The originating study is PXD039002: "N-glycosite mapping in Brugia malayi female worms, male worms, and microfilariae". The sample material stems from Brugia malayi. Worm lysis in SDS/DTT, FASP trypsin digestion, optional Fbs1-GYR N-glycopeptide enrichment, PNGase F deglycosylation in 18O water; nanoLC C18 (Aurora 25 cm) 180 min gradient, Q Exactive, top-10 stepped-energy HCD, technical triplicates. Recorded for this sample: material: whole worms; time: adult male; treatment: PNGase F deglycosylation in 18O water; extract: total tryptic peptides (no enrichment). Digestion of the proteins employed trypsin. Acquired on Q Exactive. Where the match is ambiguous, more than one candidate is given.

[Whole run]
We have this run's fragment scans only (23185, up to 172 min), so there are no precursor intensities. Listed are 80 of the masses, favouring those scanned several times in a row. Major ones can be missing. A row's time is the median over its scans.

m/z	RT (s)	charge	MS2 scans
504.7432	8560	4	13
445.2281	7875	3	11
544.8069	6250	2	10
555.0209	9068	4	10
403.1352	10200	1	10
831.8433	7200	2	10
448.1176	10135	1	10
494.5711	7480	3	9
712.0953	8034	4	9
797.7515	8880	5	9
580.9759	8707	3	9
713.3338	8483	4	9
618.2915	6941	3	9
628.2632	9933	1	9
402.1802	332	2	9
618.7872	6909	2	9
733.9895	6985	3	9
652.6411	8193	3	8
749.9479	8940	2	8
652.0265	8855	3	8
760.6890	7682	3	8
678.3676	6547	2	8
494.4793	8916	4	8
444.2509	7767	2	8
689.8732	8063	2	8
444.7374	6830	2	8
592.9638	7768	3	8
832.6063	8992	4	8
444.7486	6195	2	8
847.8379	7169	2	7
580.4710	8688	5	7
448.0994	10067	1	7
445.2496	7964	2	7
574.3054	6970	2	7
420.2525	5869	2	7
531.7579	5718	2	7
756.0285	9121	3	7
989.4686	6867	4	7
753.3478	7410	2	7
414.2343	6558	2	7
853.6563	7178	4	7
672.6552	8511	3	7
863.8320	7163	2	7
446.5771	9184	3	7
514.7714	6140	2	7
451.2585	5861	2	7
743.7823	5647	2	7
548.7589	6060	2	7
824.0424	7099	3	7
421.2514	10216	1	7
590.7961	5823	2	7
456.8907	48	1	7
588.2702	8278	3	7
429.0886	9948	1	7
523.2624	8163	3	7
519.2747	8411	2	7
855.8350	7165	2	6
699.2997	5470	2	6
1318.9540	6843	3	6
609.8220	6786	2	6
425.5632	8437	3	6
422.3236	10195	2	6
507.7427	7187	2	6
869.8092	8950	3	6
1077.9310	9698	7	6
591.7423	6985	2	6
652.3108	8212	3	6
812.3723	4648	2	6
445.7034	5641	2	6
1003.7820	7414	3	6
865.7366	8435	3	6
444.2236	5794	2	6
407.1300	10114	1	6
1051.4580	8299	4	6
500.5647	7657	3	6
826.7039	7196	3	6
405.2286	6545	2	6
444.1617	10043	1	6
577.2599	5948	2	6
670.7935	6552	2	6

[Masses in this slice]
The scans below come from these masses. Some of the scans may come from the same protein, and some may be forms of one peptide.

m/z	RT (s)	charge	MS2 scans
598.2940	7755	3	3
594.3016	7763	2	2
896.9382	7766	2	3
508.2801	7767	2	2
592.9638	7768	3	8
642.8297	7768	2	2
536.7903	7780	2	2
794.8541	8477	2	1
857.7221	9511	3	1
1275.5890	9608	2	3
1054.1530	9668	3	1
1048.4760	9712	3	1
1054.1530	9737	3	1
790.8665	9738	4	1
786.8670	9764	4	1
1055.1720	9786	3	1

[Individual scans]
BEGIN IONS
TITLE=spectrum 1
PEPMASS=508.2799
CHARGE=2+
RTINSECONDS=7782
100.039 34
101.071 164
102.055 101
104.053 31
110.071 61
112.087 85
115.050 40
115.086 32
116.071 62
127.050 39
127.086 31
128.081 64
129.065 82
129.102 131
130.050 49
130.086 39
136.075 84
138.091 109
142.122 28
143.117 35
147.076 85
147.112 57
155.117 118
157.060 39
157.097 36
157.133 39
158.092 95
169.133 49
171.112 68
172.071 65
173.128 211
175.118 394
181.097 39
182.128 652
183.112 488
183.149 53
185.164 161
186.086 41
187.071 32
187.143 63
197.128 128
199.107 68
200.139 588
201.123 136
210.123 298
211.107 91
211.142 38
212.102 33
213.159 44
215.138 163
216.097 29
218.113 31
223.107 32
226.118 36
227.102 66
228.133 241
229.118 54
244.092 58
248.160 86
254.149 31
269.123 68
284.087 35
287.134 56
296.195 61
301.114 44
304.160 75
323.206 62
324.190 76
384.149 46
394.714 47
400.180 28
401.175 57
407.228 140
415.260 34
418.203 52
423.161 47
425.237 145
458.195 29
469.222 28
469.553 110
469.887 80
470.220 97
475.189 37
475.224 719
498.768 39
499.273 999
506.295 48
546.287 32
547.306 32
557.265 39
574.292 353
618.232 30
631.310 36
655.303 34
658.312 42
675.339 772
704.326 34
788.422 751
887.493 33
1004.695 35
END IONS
Likeliest peptide: QVITVGNER
Posterior probability: 99%
Peak assignments:
  499.273 precursor-H2O²⁺
  675.339 y6
  788.422 y7
  475.224 y4
  200.139 a2
  183.112 int. TV-H2O
  175.118 y1
  574.292 y5
  210.123 b2-H2O
  228.133 b2
  173.128 int. TV-CO
  101.071 a1
  215.138 int. IT
  185.164 int. VI-CO
  425.237 b4-NH3
  201.123 int. TV
  129.102 int. VG-CO
  197.128 int. IT-H2O
  102.055 E immonium
  158.092 y1-NH3
  211.107 b2-NH3
  112.087 R-NH3 immonium
  324.190 b3-NH3
  304.160 y2
  172.071 int. GN
  187.143 int. IT-CO
  323.206 b3-H2O
  244.092 int. NE
  401.175 y3-NH3
  287.134 y2-NH3
  418.203 y3
  394.714 y7²⁺
  213.159 int. VI
  301.114 int. GNE
  658.312 y6-NH3
  557.265 y5-NH3
  157.097 int. VG
  887.493 y8
  458.195 y4-NH3
  216.097 int. NE-CO
  400.180 int. VGNE

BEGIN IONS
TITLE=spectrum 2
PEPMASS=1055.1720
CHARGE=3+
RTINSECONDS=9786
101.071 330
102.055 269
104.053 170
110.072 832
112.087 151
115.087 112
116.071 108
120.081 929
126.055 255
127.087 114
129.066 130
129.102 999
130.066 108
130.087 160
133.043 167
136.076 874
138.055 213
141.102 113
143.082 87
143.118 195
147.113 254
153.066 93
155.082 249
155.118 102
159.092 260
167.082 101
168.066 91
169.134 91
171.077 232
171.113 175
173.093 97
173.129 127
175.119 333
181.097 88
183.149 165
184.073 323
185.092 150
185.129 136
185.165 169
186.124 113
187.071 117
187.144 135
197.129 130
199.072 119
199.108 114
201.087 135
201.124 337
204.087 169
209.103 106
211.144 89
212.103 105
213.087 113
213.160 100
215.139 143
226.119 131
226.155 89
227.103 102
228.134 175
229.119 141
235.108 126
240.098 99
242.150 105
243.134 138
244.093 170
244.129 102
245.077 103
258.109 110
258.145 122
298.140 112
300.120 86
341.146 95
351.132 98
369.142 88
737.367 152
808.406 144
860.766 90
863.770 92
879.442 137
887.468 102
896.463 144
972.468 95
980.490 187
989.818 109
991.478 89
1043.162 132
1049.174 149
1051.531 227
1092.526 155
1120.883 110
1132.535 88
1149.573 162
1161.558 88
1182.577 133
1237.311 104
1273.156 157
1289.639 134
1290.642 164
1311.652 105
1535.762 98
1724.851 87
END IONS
Likeliest peptide: DIKEKLC[Carbamidomethyl]YVALDFEQEMATAASSSSLEK
Posterior probability: 90%
Peak assignments:
  129.102 y1-H2O
  120.081 F immonium
  136.076 Y immonium
  201.124 a2
  101.071 Q immonium
  102.055 E immonium
  147.113 y1
  1051.531 y11
  980.490 y10
  104.053 M immonium
  133.043 C(cam) immonium
  130.087 y1-NH3
  1092.526 b18²⁺
  737.367 y7
  1049.174 precursor-H2O³⁺
  808.406 y8
  229.119 b2
  879.442 y9
  1182.577 y12
  226.119 int. ATA-H2O
  258.145 y2-H2O
  130.066 y2-NH3²⁺
  887.468 b7
  244.129 int. ATA
  991.478 b16²⁺
  1724.851 b14

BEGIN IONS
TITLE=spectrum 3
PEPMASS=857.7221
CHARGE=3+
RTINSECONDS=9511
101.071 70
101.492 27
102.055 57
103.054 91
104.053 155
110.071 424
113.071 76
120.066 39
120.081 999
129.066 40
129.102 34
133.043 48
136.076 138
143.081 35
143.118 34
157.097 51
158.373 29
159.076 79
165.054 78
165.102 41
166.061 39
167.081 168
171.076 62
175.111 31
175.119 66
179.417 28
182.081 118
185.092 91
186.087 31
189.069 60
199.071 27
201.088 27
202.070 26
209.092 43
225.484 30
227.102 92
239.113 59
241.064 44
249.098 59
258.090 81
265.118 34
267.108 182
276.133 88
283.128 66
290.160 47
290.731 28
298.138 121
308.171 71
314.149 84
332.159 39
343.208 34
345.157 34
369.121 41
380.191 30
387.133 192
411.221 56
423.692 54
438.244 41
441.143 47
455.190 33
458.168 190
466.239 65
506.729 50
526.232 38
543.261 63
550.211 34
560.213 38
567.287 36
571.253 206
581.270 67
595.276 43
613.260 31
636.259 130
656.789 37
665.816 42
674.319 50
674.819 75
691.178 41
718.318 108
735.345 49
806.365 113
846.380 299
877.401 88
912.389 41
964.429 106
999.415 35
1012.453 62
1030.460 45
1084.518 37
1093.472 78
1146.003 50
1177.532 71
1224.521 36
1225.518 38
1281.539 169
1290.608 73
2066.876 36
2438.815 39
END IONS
Likeliest peptide: C[Carbamidomethyl]PEALFQPSFLGMESAGIHESTY
Posterior probability: 99%
Peak assignments:
  120.081 F immonium
  110.071 H immonium
  846.380 b7
  571.253 b5
  387.133 b3
  458.168 b4
  267.108 int. HE
  1281.539 y12
  167.081 int. PS-H2O
  104.053 M immonium
  136.076 Y immonium
  636.259 y5
  298.138 int. PEA
  182.081 y1
  806.365 y7
  718.318 b6
  964.429 y9
  227.102 int. PE
  185.092 int. PS
  276.133 int. FQ
  877.401 y8
  314.149 int. PSF-H2O
  258.090 b2
  159.076 int. SA
  1093.472 y10
  1290.608 b11
  1177.532 b10
  308.171 int. GIH
  101.071 Q immonium
  283.128 y2
  543.261 a5
  1012.453 b9-H2O
  189.069 int. GM
  249.098 int. HE-H2O
  239.113 int. HE-CO
  102.055 E immonium
  411.221 int. PEAL
  157.097 int. PS-CO
  133.043 a1
  1030.460 b9
  209.092 int. PE-H2O
  369.121 b3-H2O
  129.066 int. AG
  332.159 int. PSF
  1225.518 y11+i
  1224.521 y11
  265.118 y2-H2O
  455.190 int. HEST
  380.191 int. IHE
  201.088 int. EA

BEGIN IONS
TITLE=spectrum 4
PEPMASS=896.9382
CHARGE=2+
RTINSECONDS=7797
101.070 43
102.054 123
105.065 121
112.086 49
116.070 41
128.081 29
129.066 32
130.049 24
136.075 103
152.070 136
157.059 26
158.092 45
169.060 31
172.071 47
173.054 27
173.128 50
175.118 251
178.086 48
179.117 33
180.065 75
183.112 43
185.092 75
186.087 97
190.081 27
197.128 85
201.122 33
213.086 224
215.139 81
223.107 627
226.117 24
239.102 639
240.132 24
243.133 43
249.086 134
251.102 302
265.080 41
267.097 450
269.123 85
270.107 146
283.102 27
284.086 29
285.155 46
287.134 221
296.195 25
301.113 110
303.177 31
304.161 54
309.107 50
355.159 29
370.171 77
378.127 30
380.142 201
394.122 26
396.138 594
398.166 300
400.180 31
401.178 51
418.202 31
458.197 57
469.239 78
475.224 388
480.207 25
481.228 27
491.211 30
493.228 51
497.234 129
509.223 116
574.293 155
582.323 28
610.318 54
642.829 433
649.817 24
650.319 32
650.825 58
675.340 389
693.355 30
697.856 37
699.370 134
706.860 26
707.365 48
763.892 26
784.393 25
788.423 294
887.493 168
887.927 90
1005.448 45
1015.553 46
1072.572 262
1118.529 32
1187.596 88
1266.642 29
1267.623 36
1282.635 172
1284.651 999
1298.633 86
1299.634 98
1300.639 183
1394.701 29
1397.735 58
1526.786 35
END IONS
Likeliest peptide: no peptide assigned

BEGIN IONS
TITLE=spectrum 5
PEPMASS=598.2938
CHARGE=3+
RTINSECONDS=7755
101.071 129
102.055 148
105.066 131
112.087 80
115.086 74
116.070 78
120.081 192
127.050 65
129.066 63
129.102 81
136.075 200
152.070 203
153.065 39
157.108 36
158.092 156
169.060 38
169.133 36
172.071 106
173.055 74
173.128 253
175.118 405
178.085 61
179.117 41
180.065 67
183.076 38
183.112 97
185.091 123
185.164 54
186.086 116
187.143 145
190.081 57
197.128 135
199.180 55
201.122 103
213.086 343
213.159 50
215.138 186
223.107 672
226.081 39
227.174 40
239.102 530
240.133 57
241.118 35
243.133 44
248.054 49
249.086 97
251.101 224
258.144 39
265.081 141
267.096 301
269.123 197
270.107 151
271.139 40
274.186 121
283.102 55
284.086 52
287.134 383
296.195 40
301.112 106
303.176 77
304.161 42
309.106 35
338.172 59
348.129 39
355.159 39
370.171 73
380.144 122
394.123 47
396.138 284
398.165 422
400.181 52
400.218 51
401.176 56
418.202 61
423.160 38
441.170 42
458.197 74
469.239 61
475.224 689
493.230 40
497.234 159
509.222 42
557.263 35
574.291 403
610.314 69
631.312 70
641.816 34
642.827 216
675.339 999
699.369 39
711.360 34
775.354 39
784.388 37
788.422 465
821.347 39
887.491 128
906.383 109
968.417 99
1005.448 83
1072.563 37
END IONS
Likeliest peptide: none found

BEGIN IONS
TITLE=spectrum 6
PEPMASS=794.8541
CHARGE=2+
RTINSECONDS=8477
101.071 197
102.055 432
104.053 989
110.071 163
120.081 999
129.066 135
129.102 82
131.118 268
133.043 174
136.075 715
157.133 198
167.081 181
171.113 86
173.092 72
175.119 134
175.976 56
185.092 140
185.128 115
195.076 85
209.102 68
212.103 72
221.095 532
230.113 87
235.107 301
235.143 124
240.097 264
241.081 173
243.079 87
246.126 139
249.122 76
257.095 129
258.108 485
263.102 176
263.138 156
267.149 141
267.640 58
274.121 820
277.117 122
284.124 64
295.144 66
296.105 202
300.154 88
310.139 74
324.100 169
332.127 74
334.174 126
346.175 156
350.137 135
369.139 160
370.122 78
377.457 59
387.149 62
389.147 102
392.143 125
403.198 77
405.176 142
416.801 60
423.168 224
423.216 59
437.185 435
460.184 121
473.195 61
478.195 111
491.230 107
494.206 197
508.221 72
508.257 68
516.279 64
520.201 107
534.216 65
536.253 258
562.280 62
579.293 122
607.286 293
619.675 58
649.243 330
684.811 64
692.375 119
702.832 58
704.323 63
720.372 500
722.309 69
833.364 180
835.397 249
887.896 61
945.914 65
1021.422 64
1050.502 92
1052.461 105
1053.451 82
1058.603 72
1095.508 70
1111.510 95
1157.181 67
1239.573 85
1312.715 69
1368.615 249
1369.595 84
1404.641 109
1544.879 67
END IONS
Likeliest peptide: LC[Carbamidomethyl]YVALDFEQEMA
Posterior probability: 99%
Peak assignments:
  120.081 F immonium
  104.053 M immonium
  274.121 b2
  136.075 Y immonium
  221.095 y2
  720.372 b6
  258.108 int. EQ
  437.185 b3
  102.055 E immonium
  235.107 int. DF-CO
  607.286 b5
  240.097 int. EQ-H2O
  536.253 b4
  835.397 b7
  1368.615 b11
  423.168 int. C[Carbamidomethyl]YV
  296.105 int. C[Carbamidomethyl]Y-CO
  157.133 int. AL-CO
  494.206 int. C[Carbamidomethyl]YVA
  101.071 Q immonium
  263.102 int. DF
  133.043 C(cam) immonium
  324.100 int. C[Carbamidomethyl]Y
  369.139 int. EQE-H2O
  263.138 int. YV
  405.176 int. FEQ
  246.126 a2
  350.137 y3
  334.174 int. YVA
  392.143 int. DFE
  235.143 int. YV-CO
  579.293 a5
  277.117 int. FE
  460.184 y4-H2O
  692.375 a6
  185.128 int. AL
  478.195 y4
  520.201 int. DFEQ
  389.147 int. QEM
  1111.510 b9
  300.154 int. ALD
  230.113 int. EQ-CO
  171.113 int. VA
  1239.573 b10
  1053.451 y9
  249.122 int. FE-CO
  332.127 y3-H2O
  508.257 a4
  534.216 int. FEQE
  387.149 int. EQE

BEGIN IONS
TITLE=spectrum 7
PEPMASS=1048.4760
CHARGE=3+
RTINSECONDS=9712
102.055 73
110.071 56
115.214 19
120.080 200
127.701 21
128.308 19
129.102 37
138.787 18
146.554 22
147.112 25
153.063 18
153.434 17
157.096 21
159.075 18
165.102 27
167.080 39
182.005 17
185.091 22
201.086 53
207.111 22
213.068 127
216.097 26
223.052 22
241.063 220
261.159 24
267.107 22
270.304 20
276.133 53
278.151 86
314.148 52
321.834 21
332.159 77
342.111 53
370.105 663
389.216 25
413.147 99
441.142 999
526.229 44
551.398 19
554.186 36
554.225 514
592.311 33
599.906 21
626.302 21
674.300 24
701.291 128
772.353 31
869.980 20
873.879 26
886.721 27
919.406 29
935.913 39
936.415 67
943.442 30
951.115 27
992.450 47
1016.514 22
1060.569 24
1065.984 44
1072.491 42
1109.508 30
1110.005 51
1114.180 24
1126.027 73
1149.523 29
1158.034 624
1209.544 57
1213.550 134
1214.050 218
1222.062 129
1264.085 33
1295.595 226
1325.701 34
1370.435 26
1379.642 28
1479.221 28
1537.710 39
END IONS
Likeliest peptide: C[Pyro-carbamidomethyl]PEALFQPSFLGM[Oxidation]ESAGIHESTYNSIMK
Posterior probability: 75%
Peak assignments:
  441.142 b4
  370.105 b3
  1158.034 y21²⁺
  554.225 b5
  1295.595 y23²⁺
  241.063 b2
  1214.050 y22-NH3²⁺+i
  120.080 F immonium
  1213.550 y22-NH3²⁺
  1222.062 y22²⁺
  701.291 b6
  213.068 a2
  413.147 a4
  278.151 y2
  332.159 int. PSF
  1126.027 y21-CH4SO²⁺
  102.055 E immonium
  936.415 y17²⁺+i
  1209.544 y10
  110.071 H immonium
  201.086 int. EA
  342.111 a3
  276.133 int. FQ
  314.148 int. PSF-H2O
  1110.005 y20²⁺+i
  992.450 y18²⁺
  1065.984 y19²⁺
  526.229 a5
  1072.491 y9
  935.913 y17²⁺
  167.080 int. PS-H2O
  1537.710 y14
  129.102 y1-H2O
  592.311 y5
  943.442 y8
  1109.508 y20²⁺
  1149.523 y21-NH3²⁺
  1379.642 y12
  216.097 int. SAG
  389.216 int. LFQ
  147.112 y1
  261.159 int. LF
  185.091 int. PS
  223.052 b2-H2O
  267.107 int. HE
  157.096 int. PS-CO
  159.075 int. SA

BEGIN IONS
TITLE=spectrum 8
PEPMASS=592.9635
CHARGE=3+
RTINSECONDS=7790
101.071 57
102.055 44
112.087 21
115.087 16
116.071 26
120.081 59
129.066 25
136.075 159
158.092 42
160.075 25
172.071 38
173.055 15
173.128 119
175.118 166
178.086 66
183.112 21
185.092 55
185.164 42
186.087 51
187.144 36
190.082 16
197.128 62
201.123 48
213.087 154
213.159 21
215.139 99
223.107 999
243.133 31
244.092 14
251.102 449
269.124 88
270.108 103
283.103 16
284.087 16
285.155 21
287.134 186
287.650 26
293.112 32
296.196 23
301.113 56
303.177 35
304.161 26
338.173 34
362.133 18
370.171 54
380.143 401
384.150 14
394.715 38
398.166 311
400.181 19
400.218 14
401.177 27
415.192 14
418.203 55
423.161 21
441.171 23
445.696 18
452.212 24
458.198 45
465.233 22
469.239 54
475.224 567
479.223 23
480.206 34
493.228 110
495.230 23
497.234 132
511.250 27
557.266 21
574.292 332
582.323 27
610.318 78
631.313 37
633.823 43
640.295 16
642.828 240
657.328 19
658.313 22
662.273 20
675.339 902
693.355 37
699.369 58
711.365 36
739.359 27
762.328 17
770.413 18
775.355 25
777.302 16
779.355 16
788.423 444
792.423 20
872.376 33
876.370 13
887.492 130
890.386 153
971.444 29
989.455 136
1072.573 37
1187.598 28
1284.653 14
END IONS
Relative to scan 1, the neutral mass is about 761.32 Da heavier. Recurring here: that scan's y2, y3, y4, y5, y6, y7, y7²⁺ and y8. Shifted by that mass: scan 1's b2 to 989.455 (b9 here).
Likeliest peptide: SYELPDGQVITVGNER
Posterior probability: 99%
Peak assignments:
  223.107 a2
  675.339 y6
  475.224 y4
  251.102 b2
  788.423 y7
  380.143 b3
  574.292 y5
  398.166 int. PDGQ
  642.828 y12²⁺
  287.134 y2-NH3
  175.118 y1
  136.075 Y immonium
  213.087 int. PD
  890.386 b8
  989.455 b9
  497.234 int. PDGQV
  887.492 y8
  173.128 int. TV-CO
  493.228 b4
  270.108 int. PDG
  215.139 int. IT
  610.318 int. PDGQVI
  197.128 int. IT-H2O
  699.369 y13²⁺
  101.071 Q immonium
  301.113 int. DGQ
  185.092 int. PD-CO
  418.203 y3
  186.087 int. GQ
  201.123 int. TV
  458.198 y4-NH3
  102.055 E immonium
  633.823 y12-H2O²⁺
  185.164 int. VI-CO
  158.092 y1-NH3
  172.071 int. GN
  394.715 y7²⁺
  1072.573 y10
  187.144 int. IT-CO
  338.173 y6²⁺
  872.376 b8-H2O
  293.112 int. YE
  243.133 int. EL
  971.444 b9-H2O
  1187.598 y11
  401.177 y3-NH3
  287.650 y5²⁺
  304.161 y2
  465.233 a4
  658.313 y6-NH3
  213.159 int. VI
  285.155 int. GQV
  183.112 int. TV-H2O
  112.087 R-NH3 immonium
  557.266 y5-NH3
  400.181 int. DGQV
  657.328 y6-H2O
  770.413 y7-H2O
  362.133 b3-H2O
  762.328 b7
  173.055 int. DG
  1284.653 y12
  244.092 int. NE

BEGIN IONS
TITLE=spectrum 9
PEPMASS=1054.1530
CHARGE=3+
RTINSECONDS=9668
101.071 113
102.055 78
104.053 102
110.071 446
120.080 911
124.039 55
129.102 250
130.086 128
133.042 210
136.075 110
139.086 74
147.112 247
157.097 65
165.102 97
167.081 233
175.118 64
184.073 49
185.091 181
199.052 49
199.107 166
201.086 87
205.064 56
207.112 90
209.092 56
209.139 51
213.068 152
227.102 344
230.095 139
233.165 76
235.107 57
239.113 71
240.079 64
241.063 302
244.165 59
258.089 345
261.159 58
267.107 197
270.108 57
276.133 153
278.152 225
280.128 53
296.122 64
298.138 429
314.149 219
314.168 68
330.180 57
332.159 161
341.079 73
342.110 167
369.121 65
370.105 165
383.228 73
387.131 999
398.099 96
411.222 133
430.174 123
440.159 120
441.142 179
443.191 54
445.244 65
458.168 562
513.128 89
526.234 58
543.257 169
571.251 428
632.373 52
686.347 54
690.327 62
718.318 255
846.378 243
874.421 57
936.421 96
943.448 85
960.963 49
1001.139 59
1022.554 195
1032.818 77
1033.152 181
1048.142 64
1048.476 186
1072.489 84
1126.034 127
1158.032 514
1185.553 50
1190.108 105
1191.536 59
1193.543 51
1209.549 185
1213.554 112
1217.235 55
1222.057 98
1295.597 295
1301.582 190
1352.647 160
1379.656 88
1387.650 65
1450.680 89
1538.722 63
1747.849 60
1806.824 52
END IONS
Compared with scan 3, this peptide measures about 589.29 Da heavier. The peaks in common include that scan's b2, b3, b4, b5, b6 and b7.
Likeliest peptide: C[Carbamidomethyl]PEALFQPSFLGM[Oxidation]ESAGIHESTYNSIMK
Posterior probability: 90%
Peak assignments:
  387.131 b3
  120.080 F immonium
  458.168 b4
  1158.032 y21²⁺
  110.071 H immonium
  298.138 int. PEA
  571.251 b5
  258.089 b2
  227.102 int. PE
  1295.597 y23²⁺
  718.318 b6
  129.102 y1-H2O
  147.112 y1
  846.378 b7
  167.081 int. PS-H2O
  278.152 y2
  314.149 int. PSF-H2O
  133.042 a1
  267.107 int. HE
  1048.476 precursor-NH3³⁺
  1209.549 y10
  1033.152 precursor-CH4SO³⁺+i
  185.091 int. PS
  543.257 a5
  199.107 int. PE-CO
  332.159 int. PSF
  276.133 int. FQ
  230.095 a2
  411.222 int. PEAL
  130.086 y1-NH3
  1126.034 y21-CH4SO²⁺
  430.174 a4
  440.159 b4-H2O
  101.071 Q immonium
  1213.554 y22-NH3²⁺
  136.075 Y immonium
  104.053 M immonium
  1222.057 y22²⁺
  207.112 int. SF-CO
  1450.680 y13
  1379.656 y12
  201.086 int. EA
  943.448 y8
  1072.489 y9
  102.055 E immonium
  1032.818 precursor-CH4SO³⁺
  233.165 int. LF-CO
  239.113 int. HE-CO
  314.168 int. EAL
  369.121 b3-H2O
  445.244 int. PSFL
  1387.650 y25²⁺
  157.097 int. PS-CO
  240.079 b2-H2O
  1048.142 precursor-H2O³⁺
  690.327 y12²⁺
  1191.536 y10-H2O
  261.159 int. LF
  235.107 int. SF
  205.064 int. GM[Oxidation]
  209.092 int. PE-H2O
  686.347 int. PEALFQ
  280.128 int. PEA-H2O
  1806.824 y17-CH4SO

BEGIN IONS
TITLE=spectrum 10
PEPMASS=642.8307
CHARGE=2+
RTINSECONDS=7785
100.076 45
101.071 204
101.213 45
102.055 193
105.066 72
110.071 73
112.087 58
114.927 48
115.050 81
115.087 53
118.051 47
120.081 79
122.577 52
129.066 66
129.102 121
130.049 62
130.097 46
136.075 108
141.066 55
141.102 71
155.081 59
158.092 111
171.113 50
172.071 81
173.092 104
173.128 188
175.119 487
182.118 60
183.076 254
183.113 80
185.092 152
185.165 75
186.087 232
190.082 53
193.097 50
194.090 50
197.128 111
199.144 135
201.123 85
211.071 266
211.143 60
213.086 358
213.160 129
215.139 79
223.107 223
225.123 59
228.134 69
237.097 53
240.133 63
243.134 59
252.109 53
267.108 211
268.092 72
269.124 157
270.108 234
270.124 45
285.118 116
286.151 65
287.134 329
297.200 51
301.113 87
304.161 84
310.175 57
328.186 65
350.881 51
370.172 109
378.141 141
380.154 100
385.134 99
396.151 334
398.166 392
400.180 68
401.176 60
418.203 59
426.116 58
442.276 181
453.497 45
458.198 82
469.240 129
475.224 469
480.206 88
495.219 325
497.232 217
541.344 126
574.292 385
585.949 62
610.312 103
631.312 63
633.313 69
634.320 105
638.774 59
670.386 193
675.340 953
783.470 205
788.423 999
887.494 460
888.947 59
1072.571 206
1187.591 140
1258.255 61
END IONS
Against scan 1, the neutral mass is about 269.10 Da heavier. Shared peaks include that scan's y1, y2, y3, y4, y5, y6, y7 and y8. Shifted by that mass: that scan's b2 to 497.232 (b5 here).
Likeliest peptide: PDGQVITVGNER
Posterior probability: 99%
Peak assignments:
  788.423 y7
  675.340 y6
  175.119 y1
  475.224 y4
  887.494 y8
  398.166 b4
  574.292 y5
  213.086 b2
  287.134 y2-NH3
  270.108 b3
  186.087 int. GQ
  497.232 b5
  1072.571 y10
  101.071 Q immonium
  102.055 E immonium
  173.128 int. TV-CO
  185.092 a2
  1187.591 y11
  469.240 a5
  213.160 int. VI
  158.092 y1-NH3
  197.128 int. IT-H2O
  370.172 a4
  634.320 precursor-NH3²⁺
  610.312 b6
  380.154 b4-H2O
  480.206 b5-NH3
  301.113 int. DGQ
  201.123 int. TV
  304.161 y2
  458.198 y4-NH3
  172.071 int. GN
  183.113 int. TV-H2O
  215.139 int. IT
  185.165 int. VI-CO
  228.134 int. QV
  400.180 int. DGQV
  286.151 y2-H2O
  401.176 y3-NH3
  418.203 y3
  112.087 R-NH3 immonium

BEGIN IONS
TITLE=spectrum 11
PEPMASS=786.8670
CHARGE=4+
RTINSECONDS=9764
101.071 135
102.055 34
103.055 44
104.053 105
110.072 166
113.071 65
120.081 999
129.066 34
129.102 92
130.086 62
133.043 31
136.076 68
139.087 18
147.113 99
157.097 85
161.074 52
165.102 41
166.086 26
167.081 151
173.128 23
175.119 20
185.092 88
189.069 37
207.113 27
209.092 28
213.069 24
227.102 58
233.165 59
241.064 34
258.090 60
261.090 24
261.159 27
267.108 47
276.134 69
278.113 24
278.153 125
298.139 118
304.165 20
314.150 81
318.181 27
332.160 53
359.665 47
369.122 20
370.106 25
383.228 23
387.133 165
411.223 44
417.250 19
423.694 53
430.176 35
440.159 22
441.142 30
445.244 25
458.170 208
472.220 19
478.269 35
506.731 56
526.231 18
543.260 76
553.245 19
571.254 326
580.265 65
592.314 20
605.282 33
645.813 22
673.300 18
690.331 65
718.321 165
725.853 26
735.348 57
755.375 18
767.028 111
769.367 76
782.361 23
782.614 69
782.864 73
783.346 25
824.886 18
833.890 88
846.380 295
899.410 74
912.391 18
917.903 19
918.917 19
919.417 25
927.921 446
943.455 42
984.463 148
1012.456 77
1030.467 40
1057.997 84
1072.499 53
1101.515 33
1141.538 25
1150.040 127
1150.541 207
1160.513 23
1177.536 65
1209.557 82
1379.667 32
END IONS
Compared with scan 9, the neutral mass is about 16.00 Da lighter. The peaks in common include that scan's b7, y1, y2, y8, y9, y10, y12 and y12²⁺. Shifted by that mass, divided by the ion's charge: scan 9's y21²⁺ to 1150.040.
Likeliest peptide: C[Carbamidomethyl]PEALFQPSFLGMESAGIHESTYNSIMK
Posterior probability: 99%
Peak assignments:
  120.081 F immonium
  927.921 y17²⁺
  571.254 b5
  846.380 b7
  458.170 b4
  1150.541 y21²⁺+i
  110.072 H immonium
  387.133 b3
  718.321 b6
  167.081 int. PS-H2O
  984.463 y18²⁺
  101.071 Q immonium
  1150.040 y21²⁺
  278.153 y2
  298.139 int. PEA
  767.028 y21³⁺
  104.053 M immonium
  147.113 y1
  129.102 y1-H2O
  185.092 int. PS
  833.890 y15²⁺
  157.097 int. PS-CO
  1057.997 y19²⁺
  1209.557 y10
  314.150 int. PSF-H2O
  1012.456 b9-H2O
  769.367 y14²⁺
  543.260 a5
  899.410 y16²⁺
  782.864 precursor-NH3⁴⁺+i
  276.134 int. FQ
  782.614 precursor-NH3⁴⁺
  136.076 Y immonium
  1177.536 b10
  690.331 y12²⁺
  130.086 y1-NH3
  258.090 b2
  233.165 int. LF-CO
  227.102 int. PE
  332.160 int. PSF
  1072.499 y9
  161.074 int. GM-CO
  267.108 int. HE
  411.223 int. PEAL
  943.455 y8
  1030.467 b9
  189.069 int. GM
  430.176 a4
  478.269 y4
  102.055 E immonium
  129.066 int. AG
  605.282 y10²⁺
  1379.667 y12
  133.043 a1
  209.092 int. PE-H2O
  261.159 int. LF
  318.181 int. FLG
  725.853 y13²⁺
  919.417 y17-NH3²⁺
  445.244 int. PSFL
  278.113 int. YN
  261.090 int. ME
  782.361 precursor-H2O⁴⁺
  1160.513 b10-NH3
  440.159 b4-H2O
  592.314 y5
  369.122 b3-H2O
  918.917 y17-H2O²⁺
  553.245 b5-H2O
  824.886 y15-H2O²⁺
  755.375 y6

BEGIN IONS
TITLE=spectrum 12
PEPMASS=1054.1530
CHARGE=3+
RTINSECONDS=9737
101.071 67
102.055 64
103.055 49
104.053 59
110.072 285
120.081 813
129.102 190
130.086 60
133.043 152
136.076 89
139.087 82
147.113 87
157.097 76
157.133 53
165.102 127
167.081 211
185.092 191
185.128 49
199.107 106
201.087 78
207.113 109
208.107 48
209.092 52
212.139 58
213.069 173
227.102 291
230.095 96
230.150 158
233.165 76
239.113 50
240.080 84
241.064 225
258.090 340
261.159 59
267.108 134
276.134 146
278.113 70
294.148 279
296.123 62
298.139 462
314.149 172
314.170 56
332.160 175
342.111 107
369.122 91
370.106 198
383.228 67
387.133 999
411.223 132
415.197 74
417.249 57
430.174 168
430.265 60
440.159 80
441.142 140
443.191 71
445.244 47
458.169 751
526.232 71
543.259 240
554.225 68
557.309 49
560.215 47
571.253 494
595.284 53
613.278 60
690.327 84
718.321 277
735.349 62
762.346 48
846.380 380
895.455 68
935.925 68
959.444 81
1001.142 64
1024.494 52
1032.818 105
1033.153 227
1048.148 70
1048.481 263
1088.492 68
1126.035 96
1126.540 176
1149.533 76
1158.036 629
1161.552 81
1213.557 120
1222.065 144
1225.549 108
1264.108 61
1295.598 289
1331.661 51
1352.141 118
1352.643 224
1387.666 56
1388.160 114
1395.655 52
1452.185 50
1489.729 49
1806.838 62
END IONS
Same precursor as scan 9. A modification may sit on another residue here, which would move the fragments between the two sites. The peaks in common include that scan's b5, b6, b7, y1, y21²⁺, y22²⁺, y23²⁺ and y25²⁺.
Likeliest peptide: C[Carbamidomethyl]PEALFQPSFLGMESAGIHESTYNSIM[Oxidation]K
Posterior probability: 90%
Peak assignments:
  387.133 b3
  120.081 F immonium
  458.169 b4
  1158.036 y21²⁺
  571.253 b5
  298.139 int. PEA
  846.380 b7
  258.090 b2
  227.102 int. PE
  1295.598 y23²⁺
  110.072 H immonium
  294.148 y2
  718.321 b6
  1048.481 precursor-NH3³⁺
  543.259 a5
  1033.153 precursor-CH4SO³⁺+i
  1352.643 y24²⁺+i
  167.081 int. PS-H2O
  185.092 int. PS
  129.102 y1-H2O
  1126.540 y21-CH4SO²⁺+i
  332.160 int. PSF
  314.149 int. PSF-H2O
  430.174 a4
  230.150 y2-CH4SO
  133.043 a1
  276.134 int. FQ
  1222.065 y22²⁺
  267.108 int. HE
  411.223 int. PEAL
  1213.557 y22-NH3²⁺
  1352.141 y24²⁺
  1388.160 y25²⁺+i
  1225.549 y10
  199.107 int. PE-CO
  1032.818 precursor-CH4SO³⁺
  1126.035 y21-CH4SO²⁺
  230.095 a2
  369.122 b3-H2O
  136.076 Y immonium
  147.113 y1
  240.080 b2-H2O
  690.327 a6
  1161.552 y10-CH4SO
  959.444 y8
  440.159 b4-H2O
  201.087 int. EA
  233.165 int. LF-CO
  157.097 int. PS-CO
  1149.533 y21-NH3²⁺
  278.113 int. YN
  1048.148 precursor-H2O³⁺
  895.455 y8-CH4SO
  1088.492 y9
  935.925 y17²⁺
  101.071 Q immonium
  102.055 E immonium
  1806.838 y17-CH4SO
  613.278 y10²⁺
  130.086 y1-NH3
  430.265 y4-CH4SO
  261.159 int. LF
  104.053 M immonium
  314.170 int. EAL
  1387.666 y25²⁺
  157.133 int. AL-CO
  1395.655 y12
  1024.494 y9-CH4SO
  209.092 int. PE-H2O
  1331.661 y12-CH4SO
  1452.185 y26²⁺
  239.113 int. HE-CO
  1489.729 y14-CH4SO
  185.128 int. AL
  445.244 int. PSFL

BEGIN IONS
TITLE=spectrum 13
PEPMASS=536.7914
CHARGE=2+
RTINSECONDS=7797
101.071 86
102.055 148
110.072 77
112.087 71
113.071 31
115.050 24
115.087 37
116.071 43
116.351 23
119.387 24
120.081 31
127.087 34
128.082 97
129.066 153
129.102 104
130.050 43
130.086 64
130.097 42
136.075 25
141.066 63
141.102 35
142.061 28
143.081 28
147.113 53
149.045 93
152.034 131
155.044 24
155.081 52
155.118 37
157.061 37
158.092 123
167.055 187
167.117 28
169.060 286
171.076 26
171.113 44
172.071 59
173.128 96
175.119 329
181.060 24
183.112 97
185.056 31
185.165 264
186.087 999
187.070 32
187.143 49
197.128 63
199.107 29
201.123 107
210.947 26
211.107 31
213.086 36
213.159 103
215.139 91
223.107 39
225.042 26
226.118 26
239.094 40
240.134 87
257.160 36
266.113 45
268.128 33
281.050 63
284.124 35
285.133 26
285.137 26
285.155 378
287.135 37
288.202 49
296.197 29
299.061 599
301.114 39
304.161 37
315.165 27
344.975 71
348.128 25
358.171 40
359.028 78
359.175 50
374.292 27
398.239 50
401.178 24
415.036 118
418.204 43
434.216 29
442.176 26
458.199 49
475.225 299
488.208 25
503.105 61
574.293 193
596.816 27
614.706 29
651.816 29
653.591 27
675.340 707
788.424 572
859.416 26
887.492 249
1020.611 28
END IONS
Relative to scan 1, the neutral mass is about 57.02 Da heavier. Recurring here: that scan's y1, y2, y3, y4, y5, y6, y7 and y8. Shifted by that mass: that scan's b2 to 285.155 (b3 here).
Likeliest peptide: GQVITVGNER
Posterior probability: 99%
Peak assignments:
  186.087 b2
  675.340 y6
  788.424 y7
  285.155 b3
  175.119 y1
  475.225 y4
  169.060 b2-NH3
  185.165 int. VI-CO
  887.492 y8
  574.293 y5
  102.055 E immonium
  158.092 a2
  201.123 int. TV
  213.159 int. VI
  183.112 int. TV-H2O
  173.128 int. TV-CO
  215.139 int. IT
  101.071 Q immonium
  112.087 R-NH3 immonium
  197.128 int. IT-H2O
  172.071 int. GN
  398.239 b4
  187.143 int. IT-CO
  458.199 y4-NH3
  418.204 y3
  301.114 int. GNE
  287.135 y2-NH3
  304.161 y2
  257.160 a3
  268.128 b3-NH3
  401.178 y3-NH3

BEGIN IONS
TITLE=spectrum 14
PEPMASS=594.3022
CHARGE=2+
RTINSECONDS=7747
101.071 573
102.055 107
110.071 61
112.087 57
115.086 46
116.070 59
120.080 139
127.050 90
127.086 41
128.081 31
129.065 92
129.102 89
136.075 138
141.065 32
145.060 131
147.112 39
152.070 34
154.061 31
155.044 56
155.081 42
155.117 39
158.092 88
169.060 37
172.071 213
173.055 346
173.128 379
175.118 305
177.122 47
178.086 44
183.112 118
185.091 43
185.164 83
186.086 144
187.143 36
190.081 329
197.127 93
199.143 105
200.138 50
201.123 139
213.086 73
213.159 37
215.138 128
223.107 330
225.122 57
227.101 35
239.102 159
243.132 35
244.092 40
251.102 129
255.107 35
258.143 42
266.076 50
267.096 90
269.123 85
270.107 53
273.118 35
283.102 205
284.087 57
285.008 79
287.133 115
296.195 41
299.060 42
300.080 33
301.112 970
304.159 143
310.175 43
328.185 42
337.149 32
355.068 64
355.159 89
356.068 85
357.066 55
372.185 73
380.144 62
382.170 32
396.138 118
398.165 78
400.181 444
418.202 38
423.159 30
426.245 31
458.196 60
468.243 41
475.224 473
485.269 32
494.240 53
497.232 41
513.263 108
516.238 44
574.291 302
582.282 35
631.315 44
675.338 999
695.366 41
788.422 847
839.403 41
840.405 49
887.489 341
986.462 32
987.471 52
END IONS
Relative to scan 10, this peptide measures about 97.06 Da lighter. Shared peaks include scan 10's y1, y2, y3, y4, y5, y6, y7 and y8. Shifted by that mass: that scan's b3 to 173.055 (b2 here), b4 to 301.112 (b3 here), b5 to 400.181 (b4 here), b6 to 513.263 (b5 here).
Likeliest peptide: DGQVITVGNER
Posterior probability: 99%
Peak assignments:
  675.338 y6
  301.112 b3
  788.422 y7
  101.071 Q immonium
  475.224 y4
  400.181 b4
  173.128 int. TV-CO
  173.055 b2
  887.489 y8
  175.118 y1
  574.291 y5
  172.071 int. GN
  283.102 b3-H2O
  186.086 int. GQ
  304.159 y2
  201.123 int. TV
  145.060 a2
  215.138 int. IT
  183.112 int. TV-H2O
  287.133 y2-NH3
  513.263 b5
  102.055 E immonium
  197.127 int. IT-H2O
  158.092 y1-NH3
  185.164 int. VI-CO
  372.185 a4
  458.196 y4-NH3
  284.087 b3-NH3
  112.087 R-NH3 immonium
  155.044 b2-H2O
  258.143 int. TVG
  695.366 b7-H2O
  244.092 int. NE
  418.202 y3
  213.159 int. VI
  187.143 int. IT-CO
  273.118 a3
  485.269 a5
  382.170 b4-H2O

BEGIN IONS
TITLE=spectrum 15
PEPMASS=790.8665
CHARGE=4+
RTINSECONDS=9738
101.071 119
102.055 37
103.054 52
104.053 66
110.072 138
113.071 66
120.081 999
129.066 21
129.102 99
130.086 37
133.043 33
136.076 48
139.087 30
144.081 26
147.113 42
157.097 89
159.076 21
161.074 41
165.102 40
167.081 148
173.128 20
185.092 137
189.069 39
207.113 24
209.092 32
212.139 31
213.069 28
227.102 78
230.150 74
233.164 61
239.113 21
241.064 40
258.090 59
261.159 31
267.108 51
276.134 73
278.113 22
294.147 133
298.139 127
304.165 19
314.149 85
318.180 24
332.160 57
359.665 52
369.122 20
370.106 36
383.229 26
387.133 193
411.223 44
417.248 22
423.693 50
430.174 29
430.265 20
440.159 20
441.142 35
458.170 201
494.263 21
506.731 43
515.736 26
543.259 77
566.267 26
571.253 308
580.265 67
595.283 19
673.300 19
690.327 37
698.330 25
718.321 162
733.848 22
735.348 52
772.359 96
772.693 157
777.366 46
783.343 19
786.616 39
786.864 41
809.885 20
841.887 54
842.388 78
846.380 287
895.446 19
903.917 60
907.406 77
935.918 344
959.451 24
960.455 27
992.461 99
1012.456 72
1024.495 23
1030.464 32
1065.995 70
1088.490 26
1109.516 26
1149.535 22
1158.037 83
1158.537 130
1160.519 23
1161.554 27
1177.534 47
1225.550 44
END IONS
Same neutral mass as scan 9, at another charge. A modification may sit on another residue here, which would move the fragments between the two sites. Recurring here: that scan's b2, b3, b4, b5, b6, b7, y1 and y21²⁺.
Likeliest peptide: C[Carbamidomethyl]PEALFQPSFLGMESAGIHESTYNSIM[Oxidation]K
Posterior probability: 99%
Peak assignments:
  120.081 F immonium
  935.918 y17²⁺
  571.253 b5
  846.380 b7
  458.170 b4
  387.133 b3
  718.321 b6
  772.693 y21³⁺+i
  167.081 int. PS-H2O
  110.072 H immonium
  185.092 int. PS
  294.147 y2
  1158.537 y21²⁺+i
  298.139 int. PEA
  101.071 Q immonium
  992.461 y18²⁺
  129.102 y1-H2O
  772.359 y21³⁺
  157.097 int. PS-CO
  314.149 int. PSF-H2O
  1158.037 y21²⁺
  842.388 y15²⁺+i
  227.102 int. PE
  543.259 a5
  907.406 y16²⁺
  230.150 y2-CH4SO
  276.134 int. FQ
  1012.456 b9-H2O
  1065.995 y19²⁺
  104.053 M immonium
  233.164 int. LF-CO
  903.917 y17-CH4SO²⁺
  258.090 b2
  332.160 int. PSF
  841.887 y15²⁺
  267.108 int. HE
  136.076 Y immonium
  1177.534 b10
  777.366 y14²⁺
  1225.550 y10
  411.223 int. PEAL
  147.113 y1
  161.074 int. GM-CO
  189.069 int. GM
  102.055 E immonium
  690.327 a6
  130.086 y1-NH3
  133.043 a1
  209.092 int. PE-H2O
  1030.464 b9
  261.159 int. LF
  430.174 a4
  1161.554 y10-CH4SO
  960.455 y18-CH4SO²⁺
  1088.490 y9
  1109.516 y20²⁺
  698.330 y12²⁺
  318.180 int. FLG
  959.451 y8
  1024.495 y9-CH4SO
  1149.535 a10
  278.113 int. YN
  733.848 y13²⁺
  239.113 int. HE-CO
  129.066 int. AG
  159.076 int. SA
  494.263 y4
  430.265 y4-CH4SO
  440.159 b4-H2O
  809.885 y15-CH4SO²⁺
  369.122 b3-H2O
  895.446 y8-CH4SO

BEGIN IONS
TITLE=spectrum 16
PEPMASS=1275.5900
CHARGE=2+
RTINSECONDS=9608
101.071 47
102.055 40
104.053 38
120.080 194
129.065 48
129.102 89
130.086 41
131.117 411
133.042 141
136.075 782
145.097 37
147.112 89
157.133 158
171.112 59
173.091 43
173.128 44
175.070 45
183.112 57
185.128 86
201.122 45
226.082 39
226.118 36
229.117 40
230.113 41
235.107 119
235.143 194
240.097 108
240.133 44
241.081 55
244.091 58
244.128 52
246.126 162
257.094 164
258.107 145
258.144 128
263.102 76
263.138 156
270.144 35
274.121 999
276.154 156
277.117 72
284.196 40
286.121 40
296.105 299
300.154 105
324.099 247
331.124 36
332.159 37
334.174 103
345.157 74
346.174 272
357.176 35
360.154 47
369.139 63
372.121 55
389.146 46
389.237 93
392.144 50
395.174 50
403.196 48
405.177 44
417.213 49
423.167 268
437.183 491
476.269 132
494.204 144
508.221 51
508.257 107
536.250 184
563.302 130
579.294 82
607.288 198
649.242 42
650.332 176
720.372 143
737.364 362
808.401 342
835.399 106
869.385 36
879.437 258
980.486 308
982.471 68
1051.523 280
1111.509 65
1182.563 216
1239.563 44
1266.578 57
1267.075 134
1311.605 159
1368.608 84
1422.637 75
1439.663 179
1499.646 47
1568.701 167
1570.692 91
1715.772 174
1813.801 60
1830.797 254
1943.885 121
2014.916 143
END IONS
Compared with scan 2, this peptide measures about 613.33 Da lighter. Shared peaks include that scan's y1, y7, y8, y9, y10, y11 and y12. Shifted by that mass: that scan's b14 to 1111.509 (b9 here).
Likeliest peptide: LC[Carbamidomethyl]YVALDFEQEMATAASSSSLEK
Posterior probability: 99%
Peak assignments:
  274.121 b2
  136.075 Y immonium
  437.183 b3
  737.364 y7
  808.401 y8
  980.486 y10
  296.105 int. C[Carbamidomethyl]Y-CO
  1051.523 y11
  423.167 int. C[Carbamidomethyl]YV
  879.437 y9
  1830.797 y17
  324.099 int. C[Carbamidomethyl]Y
  1182.563 y12
  607.288 b5
  120.080 F immonium
  235.143 int. YV-CO
  536.250 b4
  1439.663 y14
  650.332 y6
  1715.772 y16
  1568.701 y15
  246.126 a2
  1311.605 y13
  157.133 int. AL-CO
  276.154 y2
  263.138 int. YV
  258.107 int. EQ
  494.204 int. C[Carbamidomethyl]YVA
  720.372 b6
  2014.916 y19
  133.042 C(cam) immonium
  1267.075 precursor-NH3²⁺
  476.269 y4
  563.302 y5
  258.144 y2-H2O
  1943.885 y18
  235.107 int. DF-CO
  240.097 int. EQ-H2O
  508.257 a4
  835.399 b7
  300.154 int. ALD
  334.174 int. YVA
  389.237 y3
  1570.692 b13
  129.102 y1-H2O
  147.112 y1
  185.128 int. AL
  1368.608 b11
  579.294 a5
  263.102 int. DF
  1422.637 y14-NH3
  277.117 int. FE
  982.471 b8
  1111.509 b9
  1813.801 b16
  171.112 int. VA
  1266.578 precursor-H2O²⁺
  183.112 int. SL-H2O
  244.128 int. ATA
  392.144 int. DFE
  1499.646 b12
  101.071 Q immonium
  389.146 int. QEM
  175.070 int. SS
  201.122 int. SL
  173.128 int. SL-CO
  1239.563 b10
  405.177 int. FEQ
  173.091 int. AT
  230.113 int. AAS
  130.086 y1-NH3
  102.055 E immonium
  229.117 int. LD
  284.196 int. VAL
  104.053 M immonium
  145.097 int. AT-CO
  226.118 int. ATA-H2O

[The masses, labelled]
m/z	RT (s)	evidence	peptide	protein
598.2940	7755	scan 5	unassigned	-
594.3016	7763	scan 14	DGQVITVGNER	Actin 1, putative (A0A1P6C3D2)
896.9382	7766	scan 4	unassigned	-
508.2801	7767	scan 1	QVITVGNER	Actin 1, putative (A0A1P6C3D2)
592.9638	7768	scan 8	SYELPDGQVITVGNER	Actin 1, putative (A0A1P6C3D2)
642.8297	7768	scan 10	PDGQVITVGNER	Actin 1, putative (A0A1P6C3D2)
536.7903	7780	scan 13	GQVITVGNER	Actin 1, putative (A0A1P6C3D2)
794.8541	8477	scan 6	LC[Carbamidomethyl]YVALDFEQEMA	Actin 1, putative (A0A1P6C3D2)
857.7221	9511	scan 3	C[Carbamidomethyl]PEALFQPSFLGMESAGIHESTY	Actin 1, putative (A0A1P6C3D2)
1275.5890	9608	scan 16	LC[Carbamidomethyl]YVALDFEQEMATAASSSSLEK	Actin 1, putative (A0A1P6C3D2)
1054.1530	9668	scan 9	C[Carbamidomethyl]PEALFQPSFLGM[Oxidation]ESAGIHESTYNSIMK	Actin 1, putative (A0A1P6C3D2)
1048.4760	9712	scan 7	C[Pyro-carbamidomethyl]PEALFQPSFLGM[Oxidation]ESAGIHESTYNSIMK (uncertain)	Actin 1, putative (A0A1P6C3D2), if the peptide is right
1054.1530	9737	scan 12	C[Carbamidomethyl]PEALFQPSFLGMESAGIHESTYNSIM[Oxidation]K	Actin 1, putative (A0A1P6C3D2)
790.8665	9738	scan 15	C[Carbamidomethyl]PEALFQPSFLGMESAGIHESTYNSIM[Oxidation]K	Actin 1, putative (A0A1P6C3D2)
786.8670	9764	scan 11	C[Carbamidomethyl]PEALFQPSFLGMESAGIHESTYNSIMK	Actin 1, putative (A0A1P6C3D2)
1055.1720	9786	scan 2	DIKEKLC[Carbamidomethyl]YVALDFEQEMATAASSSSLEK	Actin 1, putative (A0A1P6C3D2)

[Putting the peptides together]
- Scans 1, 2, 3, 6, 8, 9, 10, 11, 12, 13, 14, 15 and 16: 10 peptides of Actin 1, putative (Bm9237, A0A1P6C3D2). These scans cover residues 212-255 and 258-285 of its 376 residues. Scan 7 may belong here too.